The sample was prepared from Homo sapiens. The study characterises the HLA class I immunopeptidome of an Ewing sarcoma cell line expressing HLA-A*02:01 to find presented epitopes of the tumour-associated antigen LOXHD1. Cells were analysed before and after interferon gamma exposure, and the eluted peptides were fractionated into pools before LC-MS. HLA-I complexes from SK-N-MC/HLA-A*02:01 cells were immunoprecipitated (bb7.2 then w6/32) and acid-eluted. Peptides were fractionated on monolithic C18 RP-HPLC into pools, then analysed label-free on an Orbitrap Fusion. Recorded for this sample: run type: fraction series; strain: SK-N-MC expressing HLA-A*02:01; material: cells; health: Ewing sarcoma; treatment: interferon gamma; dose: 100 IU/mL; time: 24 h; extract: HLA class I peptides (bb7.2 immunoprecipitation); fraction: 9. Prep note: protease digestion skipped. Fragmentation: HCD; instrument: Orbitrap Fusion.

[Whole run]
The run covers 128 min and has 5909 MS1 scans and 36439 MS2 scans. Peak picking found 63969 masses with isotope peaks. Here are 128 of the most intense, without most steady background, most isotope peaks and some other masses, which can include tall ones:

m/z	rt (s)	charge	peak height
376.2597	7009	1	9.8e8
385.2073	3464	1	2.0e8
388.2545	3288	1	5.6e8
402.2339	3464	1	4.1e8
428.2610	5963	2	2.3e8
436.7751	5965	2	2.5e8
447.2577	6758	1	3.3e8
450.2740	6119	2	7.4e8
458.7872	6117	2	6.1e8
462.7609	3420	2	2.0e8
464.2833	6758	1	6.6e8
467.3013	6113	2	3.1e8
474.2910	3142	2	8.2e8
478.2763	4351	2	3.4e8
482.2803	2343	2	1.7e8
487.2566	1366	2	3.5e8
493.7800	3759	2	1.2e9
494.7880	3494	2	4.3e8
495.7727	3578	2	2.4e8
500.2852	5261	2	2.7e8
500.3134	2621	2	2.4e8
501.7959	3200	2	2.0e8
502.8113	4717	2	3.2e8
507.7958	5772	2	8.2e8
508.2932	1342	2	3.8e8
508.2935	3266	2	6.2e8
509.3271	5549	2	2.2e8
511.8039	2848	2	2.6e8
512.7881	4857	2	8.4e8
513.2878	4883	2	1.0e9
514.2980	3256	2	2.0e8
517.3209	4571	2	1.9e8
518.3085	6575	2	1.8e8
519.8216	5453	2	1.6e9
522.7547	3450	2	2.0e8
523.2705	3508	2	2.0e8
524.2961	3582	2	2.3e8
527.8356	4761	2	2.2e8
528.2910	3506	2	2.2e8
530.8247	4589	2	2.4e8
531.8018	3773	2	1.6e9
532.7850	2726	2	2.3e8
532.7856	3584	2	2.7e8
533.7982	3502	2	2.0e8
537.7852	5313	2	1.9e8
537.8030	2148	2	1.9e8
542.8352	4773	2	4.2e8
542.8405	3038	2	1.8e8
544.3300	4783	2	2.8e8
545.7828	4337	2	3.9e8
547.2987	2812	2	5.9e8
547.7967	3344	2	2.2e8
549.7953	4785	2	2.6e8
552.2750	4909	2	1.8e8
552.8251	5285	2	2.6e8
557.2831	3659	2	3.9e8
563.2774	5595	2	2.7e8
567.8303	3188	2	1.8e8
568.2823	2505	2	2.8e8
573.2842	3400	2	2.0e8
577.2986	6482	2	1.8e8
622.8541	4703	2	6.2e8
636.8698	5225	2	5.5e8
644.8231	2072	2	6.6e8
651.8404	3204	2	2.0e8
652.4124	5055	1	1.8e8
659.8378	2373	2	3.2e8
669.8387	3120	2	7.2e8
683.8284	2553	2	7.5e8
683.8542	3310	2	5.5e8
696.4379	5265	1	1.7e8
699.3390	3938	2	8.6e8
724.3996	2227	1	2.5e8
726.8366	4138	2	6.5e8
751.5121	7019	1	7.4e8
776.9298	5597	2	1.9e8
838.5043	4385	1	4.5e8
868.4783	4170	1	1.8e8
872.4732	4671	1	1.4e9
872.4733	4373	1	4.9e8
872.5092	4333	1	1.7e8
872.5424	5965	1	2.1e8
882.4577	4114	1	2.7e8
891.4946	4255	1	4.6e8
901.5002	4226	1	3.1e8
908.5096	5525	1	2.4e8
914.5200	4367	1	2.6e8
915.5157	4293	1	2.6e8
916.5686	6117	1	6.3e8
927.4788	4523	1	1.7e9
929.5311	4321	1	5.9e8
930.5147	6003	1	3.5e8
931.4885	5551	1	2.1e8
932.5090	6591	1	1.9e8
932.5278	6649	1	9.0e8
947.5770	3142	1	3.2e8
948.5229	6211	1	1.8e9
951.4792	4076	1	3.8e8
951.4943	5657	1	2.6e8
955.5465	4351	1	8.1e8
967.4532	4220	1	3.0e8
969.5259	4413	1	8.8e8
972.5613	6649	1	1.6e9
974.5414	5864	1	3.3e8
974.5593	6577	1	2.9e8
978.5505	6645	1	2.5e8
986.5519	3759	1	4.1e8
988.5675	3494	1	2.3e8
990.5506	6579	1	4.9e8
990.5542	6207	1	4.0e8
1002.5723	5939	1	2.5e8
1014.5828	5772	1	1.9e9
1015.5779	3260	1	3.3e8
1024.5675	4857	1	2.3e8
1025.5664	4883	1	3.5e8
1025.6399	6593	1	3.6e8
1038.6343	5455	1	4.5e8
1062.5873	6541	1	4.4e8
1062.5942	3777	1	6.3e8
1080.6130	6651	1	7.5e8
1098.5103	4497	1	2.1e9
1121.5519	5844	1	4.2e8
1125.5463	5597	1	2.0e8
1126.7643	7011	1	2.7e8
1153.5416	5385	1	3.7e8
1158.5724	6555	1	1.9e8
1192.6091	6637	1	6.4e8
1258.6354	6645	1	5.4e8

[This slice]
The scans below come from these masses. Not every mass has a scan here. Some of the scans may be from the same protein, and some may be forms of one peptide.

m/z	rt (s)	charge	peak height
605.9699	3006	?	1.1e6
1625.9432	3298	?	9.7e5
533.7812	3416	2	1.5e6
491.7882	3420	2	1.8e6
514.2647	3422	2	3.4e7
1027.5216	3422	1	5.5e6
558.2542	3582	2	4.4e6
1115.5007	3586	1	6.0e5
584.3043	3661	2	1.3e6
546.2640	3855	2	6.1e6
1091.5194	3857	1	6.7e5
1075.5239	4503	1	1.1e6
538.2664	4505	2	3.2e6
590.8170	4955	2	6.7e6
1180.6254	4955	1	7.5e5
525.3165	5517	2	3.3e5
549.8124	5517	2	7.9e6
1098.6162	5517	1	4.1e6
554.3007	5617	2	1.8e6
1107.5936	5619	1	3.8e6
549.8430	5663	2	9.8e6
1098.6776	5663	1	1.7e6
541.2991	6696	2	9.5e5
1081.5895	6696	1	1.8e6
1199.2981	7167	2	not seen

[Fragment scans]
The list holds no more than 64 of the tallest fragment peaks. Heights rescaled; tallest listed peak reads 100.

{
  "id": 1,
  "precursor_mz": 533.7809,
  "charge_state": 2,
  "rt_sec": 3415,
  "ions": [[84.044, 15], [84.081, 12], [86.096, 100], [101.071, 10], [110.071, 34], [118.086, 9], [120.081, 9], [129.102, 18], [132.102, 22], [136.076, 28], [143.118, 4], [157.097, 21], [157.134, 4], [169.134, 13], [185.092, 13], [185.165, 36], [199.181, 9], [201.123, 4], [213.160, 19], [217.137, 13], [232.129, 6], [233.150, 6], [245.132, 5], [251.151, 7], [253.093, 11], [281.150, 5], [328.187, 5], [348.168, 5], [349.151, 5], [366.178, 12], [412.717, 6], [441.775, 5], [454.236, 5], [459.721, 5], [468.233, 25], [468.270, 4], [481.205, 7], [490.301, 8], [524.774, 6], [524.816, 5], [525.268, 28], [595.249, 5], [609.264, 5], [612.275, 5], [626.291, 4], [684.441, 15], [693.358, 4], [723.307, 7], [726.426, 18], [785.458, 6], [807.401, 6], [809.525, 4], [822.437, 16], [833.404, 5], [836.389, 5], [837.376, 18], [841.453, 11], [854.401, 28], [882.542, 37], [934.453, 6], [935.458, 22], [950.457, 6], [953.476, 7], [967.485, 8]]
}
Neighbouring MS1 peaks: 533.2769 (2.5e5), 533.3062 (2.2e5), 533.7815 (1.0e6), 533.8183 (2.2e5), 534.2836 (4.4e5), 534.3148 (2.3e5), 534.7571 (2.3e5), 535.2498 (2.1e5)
Ion assignments:
84.044: Imm-Q-NH3
86.096: Imm-L/I
101.071: Imm-Q
110.071: Imm-H
132.102: y1
185.165: a2
213.160: b2
251.151: internal-IH
253.093: internal-HD
328.187: b3
366.178: internal-DIH
459.721: b8-NH3^2
468.233: b8^2
481.205: internal-DIHD
524.774: precursor-H2O^2
525.268: precursor-NH3^2
609.264: y5-NH3
626.291: y5
693.358: b6
807.401: b7
836.389: y7-H2O
837.376: y7-NH3
854.401: y7
935.458: b8
950.457: y8-NH3
967.485: y8
Leading candidate: VLDIHDNQL (85%); or VLDLHDNQL (15%)
Protein: Leucine-rich repeat-containing protein 40 (LRRC40, Q9H9A6) (or a close relative)

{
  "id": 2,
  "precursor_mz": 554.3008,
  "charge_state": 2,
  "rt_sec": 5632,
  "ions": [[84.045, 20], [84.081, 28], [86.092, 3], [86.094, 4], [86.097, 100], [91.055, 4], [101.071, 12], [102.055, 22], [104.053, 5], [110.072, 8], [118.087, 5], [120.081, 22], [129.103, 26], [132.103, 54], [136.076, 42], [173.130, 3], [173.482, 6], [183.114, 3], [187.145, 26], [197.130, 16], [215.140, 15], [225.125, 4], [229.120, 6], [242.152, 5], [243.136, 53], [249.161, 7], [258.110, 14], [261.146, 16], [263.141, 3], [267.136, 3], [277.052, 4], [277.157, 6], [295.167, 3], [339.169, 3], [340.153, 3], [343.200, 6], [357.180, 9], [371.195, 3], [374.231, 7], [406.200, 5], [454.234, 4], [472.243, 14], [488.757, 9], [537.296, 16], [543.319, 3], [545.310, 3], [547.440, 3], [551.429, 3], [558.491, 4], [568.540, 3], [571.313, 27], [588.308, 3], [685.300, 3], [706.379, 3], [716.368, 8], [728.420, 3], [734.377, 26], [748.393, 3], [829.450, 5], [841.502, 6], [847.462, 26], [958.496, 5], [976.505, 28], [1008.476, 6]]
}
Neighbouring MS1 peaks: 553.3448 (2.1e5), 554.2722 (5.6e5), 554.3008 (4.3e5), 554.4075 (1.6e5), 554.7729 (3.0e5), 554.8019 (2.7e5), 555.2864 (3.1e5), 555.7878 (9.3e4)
Ion assignments:
84.045: Imm-E-H2O
86.097: Imm-L/I
101.071: Imm-Q
102.055: Imm-E
132.103: y1
136.076: Imm-Y
187.145: a2
197.130: b2-H2O
215.140: b2
229.120: internal-EV
242.152: internal-LQ
243.136: y2-H2O
249.161: internal-YI-CO
258.110: internal-QE
261.146: y2
263.141: internal-VY
277.157: internal-YI
339.169: internal-QEV-H2O
343.200: b3
357.180: internal-QEV
371.195: internal-LQE
374.231: y3
406.200: internal-YIE
454.234: b4-H2O
472.243: b4
537.296: y4
543.319: a5
571.313: b5
706.379: a6
716.368: b6-H2O
734.377: b6
829.450: b7-H2O
847.462: b7
958.496: b8-H2O
976.505: b8
Leading candidate: TLQEVYIEL (99%)
Protein: Erlin-2 (ERLIN2, O94905) (or a close relative)

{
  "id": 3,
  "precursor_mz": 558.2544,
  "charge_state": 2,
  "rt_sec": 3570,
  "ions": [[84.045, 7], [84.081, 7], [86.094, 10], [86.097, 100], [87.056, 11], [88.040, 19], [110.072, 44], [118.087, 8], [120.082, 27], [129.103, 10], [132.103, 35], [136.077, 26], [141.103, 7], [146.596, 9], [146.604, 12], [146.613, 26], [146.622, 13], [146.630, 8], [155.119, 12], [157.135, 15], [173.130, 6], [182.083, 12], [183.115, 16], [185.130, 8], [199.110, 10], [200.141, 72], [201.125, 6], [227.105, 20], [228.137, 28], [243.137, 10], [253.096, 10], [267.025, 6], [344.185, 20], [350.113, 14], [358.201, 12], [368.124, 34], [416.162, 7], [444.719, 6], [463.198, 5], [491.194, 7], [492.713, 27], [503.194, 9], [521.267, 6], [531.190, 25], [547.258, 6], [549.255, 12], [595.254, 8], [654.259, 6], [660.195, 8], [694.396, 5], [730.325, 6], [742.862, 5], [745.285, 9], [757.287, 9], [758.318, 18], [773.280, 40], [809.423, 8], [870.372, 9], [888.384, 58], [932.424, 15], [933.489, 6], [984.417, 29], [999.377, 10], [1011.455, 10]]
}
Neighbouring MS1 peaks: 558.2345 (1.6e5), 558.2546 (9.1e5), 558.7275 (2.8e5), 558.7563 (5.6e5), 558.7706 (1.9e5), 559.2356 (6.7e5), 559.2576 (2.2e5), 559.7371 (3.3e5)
Ion assignments:
84.045: Imm-E-H2O
86.097: Imm-L/I
87.056: a1
88.040: Imm-D
110.072: Imm-H
132.103: y1
136.077: Imm-Y
199.110: internal-PE-CO
200.141: a2
227.105: internal-PE
228.137: b2
243.137: y2-H2O
253.096: internal-DH
358.201: y3
368.124: internal-DDH
416.162: internal-DHY
492.713: b8^2
521.267: y4
531.190: internal-DDHY
549.255: precursor-H2O^2
595.254: b5
730.325: a6
758.318: b6
870.372: y7-H2O
888.384: y7
984.417: b8
Leading candidate: NLDDHYPEL (99%)
Protein: Uncharacterized protein C22orf15 (C22orf15, Q8WYQ4)

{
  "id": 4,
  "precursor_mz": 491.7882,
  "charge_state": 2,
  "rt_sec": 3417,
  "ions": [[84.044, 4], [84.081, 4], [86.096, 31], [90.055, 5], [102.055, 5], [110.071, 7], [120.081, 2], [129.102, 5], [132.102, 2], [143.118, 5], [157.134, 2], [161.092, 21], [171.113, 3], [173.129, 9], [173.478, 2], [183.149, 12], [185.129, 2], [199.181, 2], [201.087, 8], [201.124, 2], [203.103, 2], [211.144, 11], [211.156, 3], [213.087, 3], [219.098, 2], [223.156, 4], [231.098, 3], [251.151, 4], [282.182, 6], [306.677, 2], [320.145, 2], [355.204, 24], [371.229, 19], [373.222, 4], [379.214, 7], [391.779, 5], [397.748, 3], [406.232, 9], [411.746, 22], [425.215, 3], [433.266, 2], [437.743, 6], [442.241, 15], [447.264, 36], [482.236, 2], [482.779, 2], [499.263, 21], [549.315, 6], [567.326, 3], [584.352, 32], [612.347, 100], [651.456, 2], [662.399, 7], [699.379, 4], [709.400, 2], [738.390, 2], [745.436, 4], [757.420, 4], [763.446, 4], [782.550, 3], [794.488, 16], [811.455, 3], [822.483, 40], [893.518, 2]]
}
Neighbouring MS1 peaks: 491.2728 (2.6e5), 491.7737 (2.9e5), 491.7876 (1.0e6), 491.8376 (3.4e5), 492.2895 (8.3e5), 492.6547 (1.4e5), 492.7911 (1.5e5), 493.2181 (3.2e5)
Ion assignments:
86.096: Imm-L/I
90.055: y1
143.118: internal-VA-CO
157.134: internal-LA-CO
161.092: y2
171.113: internal-VA
183.149: internal-LP-CO
185.129: internal-LA
211.144: internal-LP
282.182: internal-PLA
306.677: b6^2
355.204: b7^2
371.229: y4
411.746: b8^2
425.215: b4-NH3
442.241: b4
447.264: b9^2
482.236: b5-NH3
482.779: precursor-H2O^2
499.263: b5
584.352: a6
612.347: b6
709.400: b7
794.488: a8
822.483: b8
893.518: b9
Leading candidate: RVADGLPLAA (99%)
Protein: Vesicle-trafficking protein SEC22b (SEC22B, O75396)

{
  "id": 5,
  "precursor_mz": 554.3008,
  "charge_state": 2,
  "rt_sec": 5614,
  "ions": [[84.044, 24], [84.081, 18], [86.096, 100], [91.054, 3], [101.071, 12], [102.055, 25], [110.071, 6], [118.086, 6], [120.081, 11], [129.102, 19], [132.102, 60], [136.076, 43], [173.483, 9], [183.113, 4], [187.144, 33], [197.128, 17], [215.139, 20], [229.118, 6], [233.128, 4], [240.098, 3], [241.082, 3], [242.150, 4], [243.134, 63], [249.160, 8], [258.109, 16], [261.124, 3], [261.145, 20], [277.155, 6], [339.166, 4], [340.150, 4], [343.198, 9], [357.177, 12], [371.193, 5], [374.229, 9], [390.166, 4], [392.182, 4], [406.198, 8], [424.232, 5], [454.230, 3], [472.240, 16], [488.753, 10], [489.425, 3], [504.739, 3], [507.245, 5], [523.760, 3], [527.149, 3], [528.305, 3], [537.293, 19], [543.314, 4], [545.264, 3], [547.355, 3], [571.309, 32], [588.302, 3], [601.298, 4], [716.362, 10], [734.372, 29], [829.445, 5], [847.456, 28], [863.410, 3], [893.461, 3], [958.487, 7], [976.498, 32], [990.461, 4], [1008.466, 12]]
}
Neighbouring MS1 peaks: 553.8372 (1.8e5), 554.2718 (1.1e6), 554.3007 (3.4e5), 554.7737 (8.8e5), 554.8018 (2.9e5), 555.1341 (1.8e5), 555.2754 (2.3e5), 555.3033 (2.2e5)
Same precursor as scan 2 and at about the same time. Shared peaks include scan 2's b5, b6, b7, b8, y1, y2, y3 and y4.
Ion assignments:
84.044: Imm-E-H2O
86.096: Imm-L/I
101.071: Imm-Q
102.055: Imm-E
132.102: y1
136.076: Imm-Y
187.144: a2
197.128: b2-H2O
215.139: b2
229.118: internal-EV
240.098: internal-QE-H2O
242.150: internal-LQ
243.134: y2-H2O
249.160: internal-YI-CO
258.109: internal-QE
261.145: y2
277.155: internal-YI
339.166: internal-QEV-H2O
343.198: b3
357.177: internal-QEV
371.193: internal-LQE
374.229: y3
392.182: internal-EVY
406.198: internal-YIE
454.230: b4-H2O
472.240: b4
537.293: y4
543.314: a5
571.309: b5
716.362: b6-H2O
734.372: b6
829.445: b7-H2O
847.456: b7
893.461: y7
958.487: b8-H2O
976.498: b8
Leading candidate: TLQEVYIEL (99%)
Protein: Erlin-2 (ERLIN2, O94905) (or a close relative)

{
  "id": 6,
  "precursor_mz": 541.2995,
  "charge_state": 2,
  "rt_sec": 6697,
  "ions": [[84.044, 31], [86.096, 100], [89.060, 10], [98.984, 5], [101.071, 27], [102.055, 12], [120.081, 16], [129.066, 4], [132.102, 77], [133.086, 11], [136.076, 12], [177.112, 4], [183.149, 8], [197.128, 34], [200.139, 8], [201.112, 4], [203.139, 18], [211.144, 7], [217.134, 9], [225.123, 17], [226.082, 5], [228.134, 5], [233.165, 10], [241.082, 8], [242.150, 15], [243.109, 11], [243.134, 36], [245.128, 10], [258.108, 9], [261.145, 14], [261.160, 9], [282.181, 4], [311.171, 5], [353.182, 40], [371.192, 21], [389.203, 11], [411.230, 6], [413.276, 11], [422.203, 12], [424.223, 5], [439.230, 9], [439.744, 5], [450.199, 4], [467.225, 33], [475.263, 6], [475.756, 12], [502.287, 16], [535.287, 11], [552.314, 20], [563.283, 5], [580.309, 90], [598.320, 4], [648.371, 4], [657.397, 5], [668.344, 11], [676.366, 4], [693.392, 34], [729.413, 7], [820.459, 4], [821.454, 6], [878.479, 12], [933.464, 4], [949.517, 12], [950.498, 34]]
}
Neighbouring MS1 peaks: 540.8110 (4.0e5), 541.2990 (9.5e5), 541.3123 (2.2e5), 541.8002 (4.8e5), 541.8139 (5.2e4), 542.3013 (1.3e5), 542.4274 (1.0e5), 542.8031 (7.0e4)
Ion assignments:
84.044: a1
86.096: Imm-L/I
101.071: Imm-Q
102.055: Imm-E
132.102: y1
197.128: a2
200.139: internal-NI-CO
225.123: b2
228.134: internal-NI
242.150: internal-LQ
243.109: internal-QN
243.134: y2-H2O
258.108: internal-QE
261.145: y2
353.182: b3
371.192: y3-H2O
389.203: y3
439.230: a4
450.199: b4-NH3
467.225: b4
502.287: y4
552.314: a5
563.283: b5-NH3
580.309: b5
676.366: b6-NH3
693.392: b6
729.413: y6
821.454: b7
933.464: b8-NH3
950.498: b8
Leading candidate: [-17.0265]-QLQNIIQEL (99%)
Protein: ATP-dependent RNA helicase A (DHX9, Q08211)
Further peaks fit a co-eluting peptide: FLYPFPLAL, charge 2, m/z 540.81; its peaks: y2 203.139, b2 261.160, y4 413.276, b3 424.223, y6 657.397, b5 668.344, y7 820.459, b7 878.479, b8 949.517

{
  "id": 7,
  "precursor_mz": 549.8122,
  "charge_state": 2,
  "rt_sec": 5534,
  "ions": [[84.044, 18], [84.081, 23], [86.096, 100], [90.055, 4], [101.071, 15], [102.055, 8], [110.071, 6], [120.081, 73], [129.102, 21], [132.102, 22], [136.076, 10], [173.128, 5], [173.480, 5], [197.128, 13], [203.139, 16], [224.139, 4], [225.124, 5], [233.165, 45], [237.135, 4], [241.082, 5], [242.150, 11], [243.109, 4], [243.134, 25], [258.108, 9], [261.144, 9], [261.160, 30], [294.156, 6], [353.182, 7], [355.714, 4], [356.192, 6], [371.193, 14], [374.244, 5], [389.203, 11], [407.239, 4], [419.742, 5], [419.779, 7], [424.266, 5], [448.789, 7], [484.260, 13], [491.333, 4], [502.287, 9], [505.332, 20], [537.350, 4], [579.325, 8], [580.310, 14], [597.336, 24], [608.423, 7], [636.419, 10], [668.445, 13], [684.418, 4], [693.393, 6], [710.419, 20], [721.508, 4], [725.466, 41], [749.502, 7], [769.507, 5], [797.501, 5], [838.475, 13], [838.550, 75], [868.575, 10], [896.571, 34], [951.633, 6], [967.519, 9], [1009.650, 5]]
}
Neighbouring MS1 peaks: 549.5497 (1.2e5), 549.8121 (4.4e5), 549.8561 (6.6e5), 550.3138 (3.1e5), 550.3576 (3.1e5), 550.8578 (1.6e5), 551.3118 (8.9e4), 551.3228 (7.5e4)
Relative to scan 6, this peptide measures about 17.03 Da heavier. Shared peaks include that scan's y1, y2, y3 and y4. Moved by the same mass: scan 6's b2 to 242.150, b5 to 597.336, b6 to 710.419, b7 to 838.475, b8 to 967.519.
Ion assignments:
84.044: Imm-E-H2O
86.096: Imm-L/I
101.071: a1
102.055: Imm-E
132.102: y1
224.139: b2-H2O
225.124: b2-NH3
242.150: b2
243.134: y2-H2O
261.144: y2
353.182: b3-NH3
356.192: internal-LQN
371.193: y3-H2O
389.203: y3
502.287: y4
579.325: b5-H2O
580.310: b5-NH3
597.336: b5
693.393: b6-NH3
710.419: b6
838.475: b7
967.519: b8
Leading candidate: QLQNIIQEL (98%)
Protein: ATP-dependent RNA helicase A (DHX9, Q08211)
Further peaks fit a co-eluting peptide: FLLGPRLVLA, charge 2, m/z 549.86; its peaks: y1 90.055, y2 203.139, b2 261.160, b3 374.244, y6 668.445, b6 684.418, y7 725.466, b7 797.501, y8 838.550, b8 896.571, y9 951.633, b9 1009.650

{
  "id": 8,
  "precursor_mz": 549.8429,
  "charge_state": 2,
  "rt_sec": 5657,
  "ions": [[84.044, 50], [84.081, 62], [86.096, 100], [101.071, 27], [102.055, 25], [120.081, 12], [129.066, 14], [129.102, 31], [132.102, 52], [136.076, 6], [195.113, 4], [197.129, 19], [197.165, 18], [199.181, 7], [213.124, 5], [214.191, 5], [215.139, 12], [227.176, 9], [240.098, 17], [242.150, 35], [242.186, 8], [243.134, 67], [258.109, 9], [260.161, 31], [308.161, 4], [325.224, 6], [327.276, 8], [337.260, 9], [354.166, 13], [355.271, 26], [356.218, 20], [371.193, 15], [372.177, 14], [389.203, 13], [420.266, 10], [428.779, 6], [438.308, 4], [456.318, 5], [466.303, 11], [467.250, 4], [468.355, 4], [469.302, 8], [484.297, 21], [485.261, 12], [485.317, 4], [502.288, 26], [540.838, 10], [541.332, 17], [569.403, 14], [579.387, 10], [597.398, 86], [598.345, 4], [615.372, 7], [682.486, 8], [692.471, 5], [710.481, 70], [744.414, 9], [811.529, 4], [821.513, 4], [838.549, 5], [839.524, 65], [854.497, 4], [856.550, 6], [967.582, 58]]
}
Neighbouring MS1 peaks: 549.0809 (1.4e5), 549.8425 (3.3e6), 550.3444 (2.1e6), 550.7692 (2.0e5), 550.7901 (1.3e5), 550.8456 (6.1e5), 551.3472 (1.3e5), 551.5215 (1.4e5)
Ion assignments:
84.044: Imm-E-H2O
84.081: Imm-K-NH3
86.096: Imm-L/I
101.071: Imm-Q
102.055: Imm-E
132.102: y1
199.181: internal-LI-CO
214.191: a2
227.176: internal-LI
240.098: internal-EQ-H2O
242.150: y2-H2O
242.186: b2
243.134: y2-NH3
258.109: internal-EQ
260.161: y2
327.276: a3
337.260: b3-H2O
355.271: b3
356.218: internal-LIE
371.193: y3-H2O
372.177: y3-NH3
389.203: y3
420.266: b7^2
466.303: b4-H2O
469.302: internal-LIEI
484.297: b8^2
485.261: y4-NH3
502.288: y4
540.838: precursor-H2O^2
541.332: precursor-NH3^2
569.403: a5
579.387: b5-H2O
597.398: b5
598.345: y5-NH3
615.372: y5
682.486: a6
692.471: b6-H2O
710.481: b6
744.414: y6
811.529: a7
821.513: b7-H2O
839.524: b7
967.582: b8
Leading candidate: KLIEILEQL (99%)
Protein: Dehydrogenase/reductase SDR family member 12 (DHRS12, A0PJE2)

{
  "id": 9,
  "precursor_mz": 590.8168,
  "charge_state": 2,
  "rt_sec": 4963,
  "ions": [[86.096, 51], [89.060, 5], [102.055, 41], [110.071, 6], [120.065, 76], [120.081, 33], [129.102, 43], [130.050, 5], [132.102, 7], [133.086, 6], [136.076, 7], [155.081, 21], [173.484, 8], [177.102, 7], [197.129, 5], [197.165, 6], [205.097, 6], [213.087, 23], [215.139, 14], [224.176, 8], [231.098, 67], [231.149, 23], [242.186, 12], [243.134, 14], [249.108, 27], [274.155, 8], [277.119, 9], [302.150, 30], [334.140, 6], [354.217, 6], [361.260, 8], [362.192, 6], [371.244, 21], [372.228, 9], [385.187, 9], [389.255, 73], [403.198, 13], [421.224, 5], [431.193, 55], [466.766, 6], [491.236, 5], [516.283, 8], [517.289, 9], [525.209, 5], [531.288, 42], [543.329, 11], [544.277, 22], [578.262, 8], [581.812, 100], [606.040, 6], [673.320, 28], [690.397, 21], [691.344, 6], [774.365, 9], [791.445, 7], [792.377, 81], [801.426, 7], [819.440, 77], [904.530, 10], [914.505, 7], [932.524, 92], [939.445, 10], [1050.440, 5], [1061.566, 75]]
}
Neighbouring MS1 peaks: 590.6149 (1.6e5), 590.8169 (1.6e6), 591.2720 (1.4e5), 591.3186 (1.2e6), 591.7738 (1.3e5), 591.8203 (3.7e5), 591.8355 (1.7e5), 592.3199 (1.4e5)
Ion assignments:
86.096: Imm-L/I
102.055: y1-H2O
120.065: y1
120.081: Imm-F
155.081: internal-PG
177.102: internal-GF-CO
205.097: internal-GF
215.139: internal-EI-CO
224.176: b2-H2O
231.098: y2-H2O
242.186: b2
243.134: internal-EI
249.108: y2
277.119: internal-FE
302.150: internal-FPG
334.140: internal-GFE
361.260: a3
362.192: y3
371.244: b3-H2O
372.228: b3-NH3
389.255: b3
431.193: internal-PGFE
466.766: b8^2
491.236: y4
531.288: b9^2
543.329: b5
544.277: internal-PGFEI
581.812: precursor-H2O^2
673.320: internal-PGFEIE
690.397: b6
774.365: y7-H2O
791.445: a7
792.377: y7
801.426: b7-H2O
819.440: b7
904.530: a8
914.505: b8-H2O
932.524: b8
939.445: y8
1061.566: b9
Leading candidate: KLFPGFEIET (99%)
Protein: Asparagine synthetase [glutamine-hydrolyzing] (ASNS, P08243)

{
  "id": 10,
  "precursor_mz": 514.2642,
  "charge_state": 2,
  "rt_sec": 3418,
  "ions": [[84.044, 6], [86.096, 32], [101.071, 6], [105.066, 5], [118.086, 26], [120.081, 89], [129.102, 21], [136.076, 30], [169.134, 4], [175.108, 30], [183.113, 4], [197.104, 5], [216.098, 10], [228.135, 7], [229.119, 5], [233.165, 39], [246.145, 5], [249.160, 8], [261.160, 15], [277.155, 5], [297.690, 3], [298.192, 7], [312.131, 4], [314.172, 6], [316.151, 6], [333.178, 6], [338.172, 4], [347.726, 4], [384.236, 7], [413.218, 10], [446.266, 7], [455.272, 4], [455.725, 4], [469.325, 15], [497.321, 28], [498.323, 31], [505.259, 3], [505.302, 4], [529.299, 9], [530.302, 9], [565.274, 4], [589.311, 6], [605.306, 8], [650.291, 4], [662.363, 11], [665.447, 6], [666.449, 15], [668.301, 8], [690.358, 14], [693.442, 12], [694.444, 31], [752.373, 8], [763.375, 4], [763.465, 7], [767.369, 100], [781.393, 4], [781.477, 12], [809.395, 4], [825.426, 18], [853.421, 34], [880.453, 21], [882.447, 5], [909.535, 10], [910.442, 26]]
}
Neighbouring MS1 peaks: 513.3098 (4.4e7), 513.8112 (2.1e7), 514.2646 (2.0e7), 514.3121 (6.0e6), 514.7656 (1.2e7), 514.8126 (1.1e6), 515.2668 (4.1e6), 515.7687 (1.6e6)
Ion assignments:
86.096: Imm-L/I
118.086: y1
120.081: Imm-F
136.076: Imm-Y
175.108: y2
233.165: a2
261.160: b2
338.172: y3
455.725: b8^2
505.259: precursor-H2O^2
589.311: b5
662.363: a6
690.358: b6
767.369: y7
825.426: a7
853.421: b7
880.453: y8
882.447: a8
910.442: b8
Leading candidate: FLGRDTYGV (99%)
Protein: Asparagine synthetase [glutamine-hydrolyzing] (ASNS, P08243)
Further peaks fit a co-eluting peptide: RLNIPVSQV, charge 2, m/z 513.31; its peaks: y2 246.145, y3 333.178, b3 384.236, b4 497.321, y5 529.299, b6 693.442

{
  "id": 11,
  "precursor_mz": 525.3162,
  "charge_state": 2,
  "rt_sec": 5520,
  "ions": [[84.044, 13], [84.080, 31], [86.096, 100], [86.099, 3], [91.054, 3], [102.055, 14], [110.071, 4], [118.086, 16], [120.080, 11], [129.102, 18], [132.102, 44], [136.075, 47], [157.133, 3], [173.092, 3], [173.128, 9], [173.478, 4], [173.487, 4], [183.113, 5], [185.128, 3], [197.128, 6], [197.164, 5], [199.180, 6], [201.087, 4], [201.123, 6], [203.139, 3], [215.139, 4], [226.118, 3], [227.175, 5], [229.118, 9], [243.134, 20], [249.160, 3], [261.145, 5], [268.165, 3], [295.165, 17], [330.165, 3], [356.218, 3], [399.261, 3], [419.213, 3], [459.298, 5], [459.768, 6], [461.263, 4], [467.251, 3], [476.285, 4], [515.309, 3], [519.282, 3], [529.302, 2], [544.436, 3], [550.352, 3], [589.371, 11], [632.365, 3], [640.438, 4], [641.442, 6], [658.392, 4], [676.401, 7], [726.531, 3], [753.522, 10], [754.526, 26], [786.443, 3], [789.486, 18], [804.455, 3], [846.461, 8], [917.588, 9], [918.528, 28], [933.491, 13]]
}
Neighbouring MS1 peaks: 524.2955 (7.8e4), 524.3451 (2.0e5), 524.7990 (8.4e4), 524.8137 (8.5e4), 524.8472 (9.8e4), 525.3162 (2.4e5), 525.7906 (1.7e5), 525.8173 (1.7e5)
Ion assignments:
84.044: Imm-E-H2O
84.080: Imm-K-NH3
86.096: Imm-L/I
102.055: Imm-E
120.080: Imm-F
132.102: y1
173.128: internal-LS-CO
183.113: internal-LS-H2O
201.123: internal-LS
243.134: y2-H2O
261.145: y2
330.165: internal-SLE
356.218: y3-H2O
459.768: b8^2
461.263: y4
476.285: b4
589.371: b5
658.392: b6-H2O
676.401: b6
789.486: b7
918.528: b8
Leading candidate: KLSFISLEL (99%)
Protein: Leucine-rich repeat-containing protein 40 (LRRC40, Q9H9A6)
Further peaks fit a co-eluting peptide: ILEYLTAEV, charge 2, m/z 525.79; its peaks: y1 118.086, b2 227.175, y4 419.213, b4 519.282, b5 632.365, b7 804.455, b8 933.491

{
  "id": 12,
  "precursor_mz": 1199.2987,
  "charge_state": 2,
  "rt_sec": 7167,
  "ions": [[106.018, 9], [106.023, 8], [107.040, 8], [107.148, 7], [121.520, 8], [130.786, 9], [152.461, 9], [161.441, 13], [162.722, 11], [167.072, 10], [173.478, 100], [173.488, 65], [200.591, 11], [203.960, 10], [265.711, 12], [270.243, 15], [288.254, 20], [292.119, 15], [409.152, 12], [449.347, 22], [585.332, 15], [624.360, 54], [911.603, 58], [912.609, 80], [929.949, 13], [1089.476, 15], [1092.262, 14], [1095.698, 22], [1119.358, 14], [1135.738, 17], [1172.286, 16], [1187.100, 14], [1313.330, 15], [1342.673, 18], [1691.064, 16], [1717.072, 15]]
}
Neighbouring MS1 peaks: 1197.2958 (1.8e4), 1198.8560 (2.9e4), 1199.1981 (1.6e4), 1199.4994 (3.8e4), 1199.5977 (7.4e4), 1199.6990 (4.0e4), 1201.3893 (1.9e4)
Ion assignments: no ion series assigned
Leading candidate: not identified

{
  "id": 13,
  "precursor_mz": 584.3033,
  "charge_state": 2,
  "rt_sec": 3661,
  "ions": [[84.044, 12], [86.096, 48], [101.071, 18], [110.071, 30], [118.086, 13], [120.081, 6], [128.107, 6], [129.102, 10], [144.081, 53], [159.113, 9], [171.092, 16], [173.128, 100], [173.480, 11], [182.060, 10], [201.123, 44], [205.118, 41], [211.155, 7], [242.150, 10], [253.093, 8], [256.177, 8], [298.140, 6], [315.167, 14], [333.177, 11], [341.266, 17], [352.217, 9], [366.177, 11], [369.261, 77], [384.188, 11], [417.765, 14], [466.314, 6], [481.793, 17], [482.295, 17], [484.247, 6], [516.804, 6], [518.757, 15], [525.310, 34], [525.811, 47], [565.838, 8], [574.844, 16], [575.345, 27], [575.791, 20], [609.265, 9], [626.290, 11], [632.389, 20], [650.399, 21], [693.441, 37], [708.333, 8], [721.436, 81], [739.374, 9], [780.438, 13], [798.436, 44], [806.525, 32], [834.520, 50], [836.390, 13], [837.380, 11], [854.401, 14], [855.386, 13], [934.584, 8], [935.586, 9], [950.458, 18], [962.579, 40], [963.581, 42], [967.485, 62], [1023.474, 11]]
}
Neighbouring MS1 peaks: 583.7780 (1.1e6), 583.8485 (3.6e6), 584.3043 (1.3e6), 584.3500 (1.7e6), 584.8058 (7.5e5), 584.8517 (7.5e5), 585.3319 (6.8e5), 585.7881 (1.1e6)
Compared with scan 1, this peptide measures about 101.04 Da heavier. Shared peaks include that scan's y5, y7 and y8. Moved by the same mass, divided by the ion's charge: that scan's b8^2 to 518.757 (b9^2 here).
Ion assignments:
84.044: Imm-Q-NH3
86.096: Imm-L/I
101.071: Imm-Q
110.071: Imm-H
173.128: a2
201.123: b2
242.150: y2-H2O
366.177: internal-DIH
484.247: y8^2
518.757: b9^2
575.791: precursor-NH3^2
609.265: y5-NH3
626.290: y5
739.374: y6
836.390: y7-H2O
837.380: y7-NH3
854.401: y7
950.458: y8-NH3
967.485: y8
Leading candidate: TVLDIHDNQL (95%)
Protein: Leucine-rich repeat-containing protein 40 (LRRC40, Q9H9A6)
Further peaks fit a co-eluting peptide: RVLPPSALQSV, charge 2, m/z 583.85; its peaks: y1 118.086, y2 205.118, b2 256.177, y3 333.177, b3 369.261, b4 466.314, b6 650.399, b7 721.436, y8 798.436, b8 834.520, b9 962.579

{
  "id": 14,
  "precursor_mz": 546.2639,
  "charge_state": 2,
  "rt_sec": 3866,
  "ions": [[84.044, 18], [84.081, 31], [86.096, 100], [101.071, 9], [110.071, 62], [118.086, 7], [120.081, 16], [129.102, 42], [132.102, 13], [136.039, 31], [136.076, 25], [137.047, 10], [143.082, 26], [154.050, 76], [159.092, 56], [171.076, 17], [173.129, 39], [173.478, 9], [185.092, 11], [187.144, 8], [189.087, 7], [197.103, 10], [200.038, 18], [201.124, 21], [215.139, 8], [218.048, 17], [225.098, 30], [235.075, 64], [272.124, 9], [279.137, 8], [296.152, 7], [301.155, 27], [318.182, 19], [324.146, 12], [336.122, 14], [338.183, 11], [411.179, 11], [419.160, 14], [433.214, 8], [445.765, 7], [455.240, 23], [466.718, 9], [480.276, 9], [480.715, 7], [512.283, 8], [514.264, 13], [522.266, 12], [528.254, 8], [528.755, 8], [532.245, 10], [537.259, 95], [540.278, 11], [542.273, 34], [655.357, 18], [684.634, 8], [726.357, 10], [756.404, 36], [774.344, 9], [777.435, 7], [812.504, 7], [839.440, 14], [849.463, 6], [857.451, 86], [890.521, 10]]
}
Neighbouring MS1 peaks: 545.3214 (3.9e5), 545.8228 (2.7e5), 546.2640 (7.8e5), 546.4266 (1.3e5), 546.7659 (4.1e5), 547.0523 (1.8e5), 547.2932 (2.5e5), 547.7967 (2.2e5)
Ion assignments:
86.096: Imm-L/I
110.071: Imm-H
132.102: y1
159.092: Imm-W
171.076: b2-CH4SO
173.129: internal-IS-CO
187.144: internal-TI-CO
197.103: internal-SH-CO
201.124: internal-IS
215.139: internal-TI
225.098: internal-SH
235.075: b2
272.124: b3-CH4SO
296.152: internal-HW-CO
318.182: y2
324.146: internal-HW
336.122: b3
338.183: internal-ISH
411.179: internal-SHW
419.160: b4-H2O
455.240: y3
480.715: b8^2
514.264: precursor-CH4SO^2
532.245: b5-H2O
537.259: precursor-H2O^2
542.273: y4
655.357: y5
756.404: y6
774.344: b7
839.440: y7-H2O
857.451: y7
Leading candidate: SM[+15.9949]TTISHWL (99%)
Protein: Teashirt homolog 3 (TSHZ3, Q63HK5) (or a close relative)

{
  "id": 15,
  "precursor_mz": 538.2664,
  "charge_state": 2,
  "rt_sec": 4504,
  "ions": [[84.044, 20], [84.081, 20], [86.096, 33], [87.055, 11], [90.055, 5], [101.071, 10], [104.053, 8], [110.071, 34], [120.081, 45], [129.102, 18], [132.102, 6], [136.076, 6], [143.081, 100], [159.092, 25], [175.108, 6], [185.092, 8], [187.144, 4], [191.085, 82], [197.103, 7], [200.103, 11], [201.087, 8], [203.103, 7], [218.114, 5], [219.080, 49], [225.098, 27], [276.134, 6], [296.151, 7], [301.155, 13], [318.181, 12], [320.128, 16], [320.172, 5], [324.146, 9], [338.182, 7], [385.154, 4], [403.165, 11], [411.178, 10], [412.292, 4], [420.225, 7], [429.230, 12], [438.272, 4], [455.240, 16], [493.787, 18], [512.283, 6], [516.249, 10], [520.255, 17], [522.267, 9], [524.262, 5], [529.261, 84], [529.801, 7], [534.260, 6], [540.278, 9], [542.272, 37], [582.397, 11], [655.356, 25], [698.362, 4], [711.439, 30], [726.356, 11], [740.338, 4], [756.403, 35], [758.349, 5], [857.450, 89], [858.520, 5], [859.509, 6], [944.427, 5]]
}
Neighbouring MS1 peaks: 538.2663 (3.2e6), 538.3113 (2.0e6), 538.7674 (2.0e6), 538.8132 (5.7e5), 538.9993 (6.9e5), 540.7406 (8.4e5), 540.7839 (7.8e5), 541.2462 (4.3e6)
Relative to scan 14, the neutral mass is about 16.00 Da lighter. Recurring here: that scan's y1, y2, y3, y4, y5, y6 and y7. Shifted by that mass: scan 14's b2 to 219.080, b3 to 320.128, b7 to 758.349.
Ion assignments:
86.096: Imm-L/I
104.053: Imm-M
110.071: Imm-H
132.102: y1
159.092: Imm-W
175.108: internal-TT-CO
185.092: internal-TT-H2O
191.085: a2
197.103: internal-SH-CO
203.103: internal-TT
219.080: b2
225.098: internal-SH
296.151: internal-HW-CO
318.181: y2
320.128: b3
320.172: internal-ISH-H2O
324.146: internal-HW
338.182: internal-ISH
403.165: b4-H2O
411.178: internal-SHW
420.225: y7-H2O^2
429.230: y7^2
455.240: y3
516.249: b5-H2O
524.262: y4-H2O
529.261: precursor-H2O^2
534.260: b5
542.272: y4
655.356: y5
740.338: b7-H2O
756.403: y6
758.349: b7
857.450: y7
944.427: b8
Leading candidate: SMTTISHWL (99%)
Protein: Teashirt homolog 3 (TSHZ3, Q63HK5) (or a close relative)

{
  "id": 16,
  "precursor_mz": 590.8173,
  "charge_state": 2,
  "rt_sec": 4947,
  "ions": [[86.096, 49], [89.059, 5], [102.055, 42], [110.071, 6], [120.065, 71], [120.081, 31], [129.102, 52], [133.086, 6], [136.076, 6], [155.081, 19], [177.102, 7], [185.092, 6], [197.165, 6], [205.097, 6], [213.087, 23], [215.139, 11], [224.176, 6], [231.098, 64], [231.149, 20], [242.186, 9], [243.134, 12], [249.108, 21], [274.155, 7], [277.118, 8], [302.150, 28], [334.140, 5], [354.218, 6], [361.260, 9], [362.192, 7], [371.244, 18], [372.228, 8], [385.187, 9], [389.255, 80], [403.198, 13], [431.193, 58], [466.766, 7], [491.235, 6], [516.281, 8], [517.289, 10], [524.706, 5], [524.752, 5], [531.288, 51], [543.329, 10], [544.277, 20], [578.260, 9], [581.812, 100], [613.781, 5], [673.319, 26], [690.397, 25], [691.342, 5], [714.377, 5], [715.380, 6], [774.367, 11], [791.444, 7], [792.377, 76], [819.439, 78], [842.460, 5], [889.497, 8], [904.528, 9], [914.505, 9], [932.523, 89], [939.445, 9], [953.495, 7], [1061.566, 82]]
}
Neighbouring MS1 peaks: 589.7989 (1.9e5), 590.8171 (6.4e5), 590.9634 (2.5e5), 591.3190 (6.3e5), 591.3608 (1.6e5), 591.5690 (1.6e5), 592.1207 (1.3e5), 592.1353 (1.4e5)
Same precursor as scan 9 and at about the same time. The peaks in common include scan 9's b9, b9^2, y1, y2, y3, y4, y7 and y8.
Ion assignments:
86.096: Imm-L/I
102.055: y1-H2O
120.065: y1
120.081: Imm-F
155.081: internal-PG
177.102: internal-GF-CO
205.097: internal-GF
215.139: internal-EI-CO
224.176: b2-H2O
231.098: y2-H2O
242.186: b2
243.134: internal-EI
249.108: y2
277.118: internal-FE
302.150: internal-FPG
334.140: internal-GFE
361.260: a3
362.192: y3
371.244: b3-H2O
372.228: b3-NH3
389.255: b3
431.193: internal-PGFE
466.766: b8^2
491.235: y4
531.288: b9^2
543.329: b5
544.277: internal-PGFEI
581.812: precursor-H2O^2
673.319: internal-PGFEIE
690.397: b6
774.367: y7-H2O
791.444: a7
792.377: y7
819.439: b7
904.528: a8
914.505: b8-H2O
932.523: b8
939.445: y8
1061.566: b9
Leading candidate: KLFPGFEIET (99%)
Protein: Asparagine synthetase [glutamine-hydrolyzing] (ASNS, P08243)

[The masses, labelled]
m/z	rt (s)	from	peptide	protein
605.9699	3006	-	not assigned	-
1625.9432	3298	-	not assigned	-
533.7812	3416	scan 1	VLDIHDNQL	LRRC40 (or a close relative)
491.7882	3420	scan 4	RVADGLPLAA	SEC22B
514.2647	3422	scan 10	FLGRDTYGV	ASNS
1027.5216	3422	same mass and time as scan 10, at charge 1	FLGRDTYGV	ASNS
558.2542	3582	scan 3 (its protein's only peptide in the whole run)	NLDDHYPEL	C22orf15 (rests on one peptide)
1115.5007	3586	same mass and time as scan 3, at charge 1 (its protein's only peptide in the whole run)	NLDDHYPEL	C22orf15 (rests on one peptide)
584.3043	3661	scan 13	TVLDIHDNQL	LRRC40
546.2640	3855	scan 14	SM[+15.9949]TTISHWL	TSHZ3 (or a close relative)
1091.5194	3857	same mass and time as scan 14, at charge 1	SM[+15.9949]TTISHWL	TSHZ3 (or a close relative)
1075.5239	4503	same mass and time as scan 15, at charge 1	SMTTISHWL	TSHZ3 (or a close relative)
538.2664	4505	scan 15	SMTTISHWL	TSHZ3 (or a close relative)
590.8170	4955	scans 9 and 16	KLFPGFEIET	ASNS
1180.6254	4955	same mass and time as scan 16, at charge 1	KLFPGFEIET	ASNS
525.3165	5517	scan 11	KLSFISLEL	LRRC40
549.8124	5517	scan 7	QLQNIIQEL	DHX9
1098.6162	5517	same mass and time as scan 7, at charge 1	QLQNIIQEL	DHX9
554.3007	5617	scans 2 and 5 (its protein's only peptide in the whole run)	TLQEVYIEL	ERLIN2 (or a close relative) (rests on one peptide)
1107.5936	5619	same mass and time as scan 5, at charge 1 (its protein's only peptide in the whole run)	TLQEVYIEL	ERLIN2 (or a close relative) (rests on one peptide)
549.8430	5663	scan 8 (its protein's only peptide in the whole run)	KLIEILEQL	DHRS12 (rests on one peptide)
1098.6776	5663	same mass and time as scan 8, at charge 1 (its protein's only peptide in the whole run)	KLIEILEQL	DHRS12 (rests on one peptide)
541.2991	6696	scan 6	[-17.0265]-QLQNIIQEL	DHX9
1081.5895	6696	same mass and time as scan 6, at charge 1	[-17.0265]-QLQNIIQEL	DHX9
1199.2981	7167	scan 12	not assigned	-

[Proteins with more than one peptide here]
- Scans 1, 11 and 13: 3 peptides of Leucine-rich repeat-containing protein 40 (LRRC40, Q9H9A6). These scans cover residues 108-117 and 460-468 of its 602 residues. 1 of the peptides could also come from a close relative.
- Scans 9, 10 and 16: 2 peptides of Asparagine synthetase [glutamine-hydrolyzing] (ASNS, P08243). These scans cover residues 134-142 and 221-230 of its 561 residues.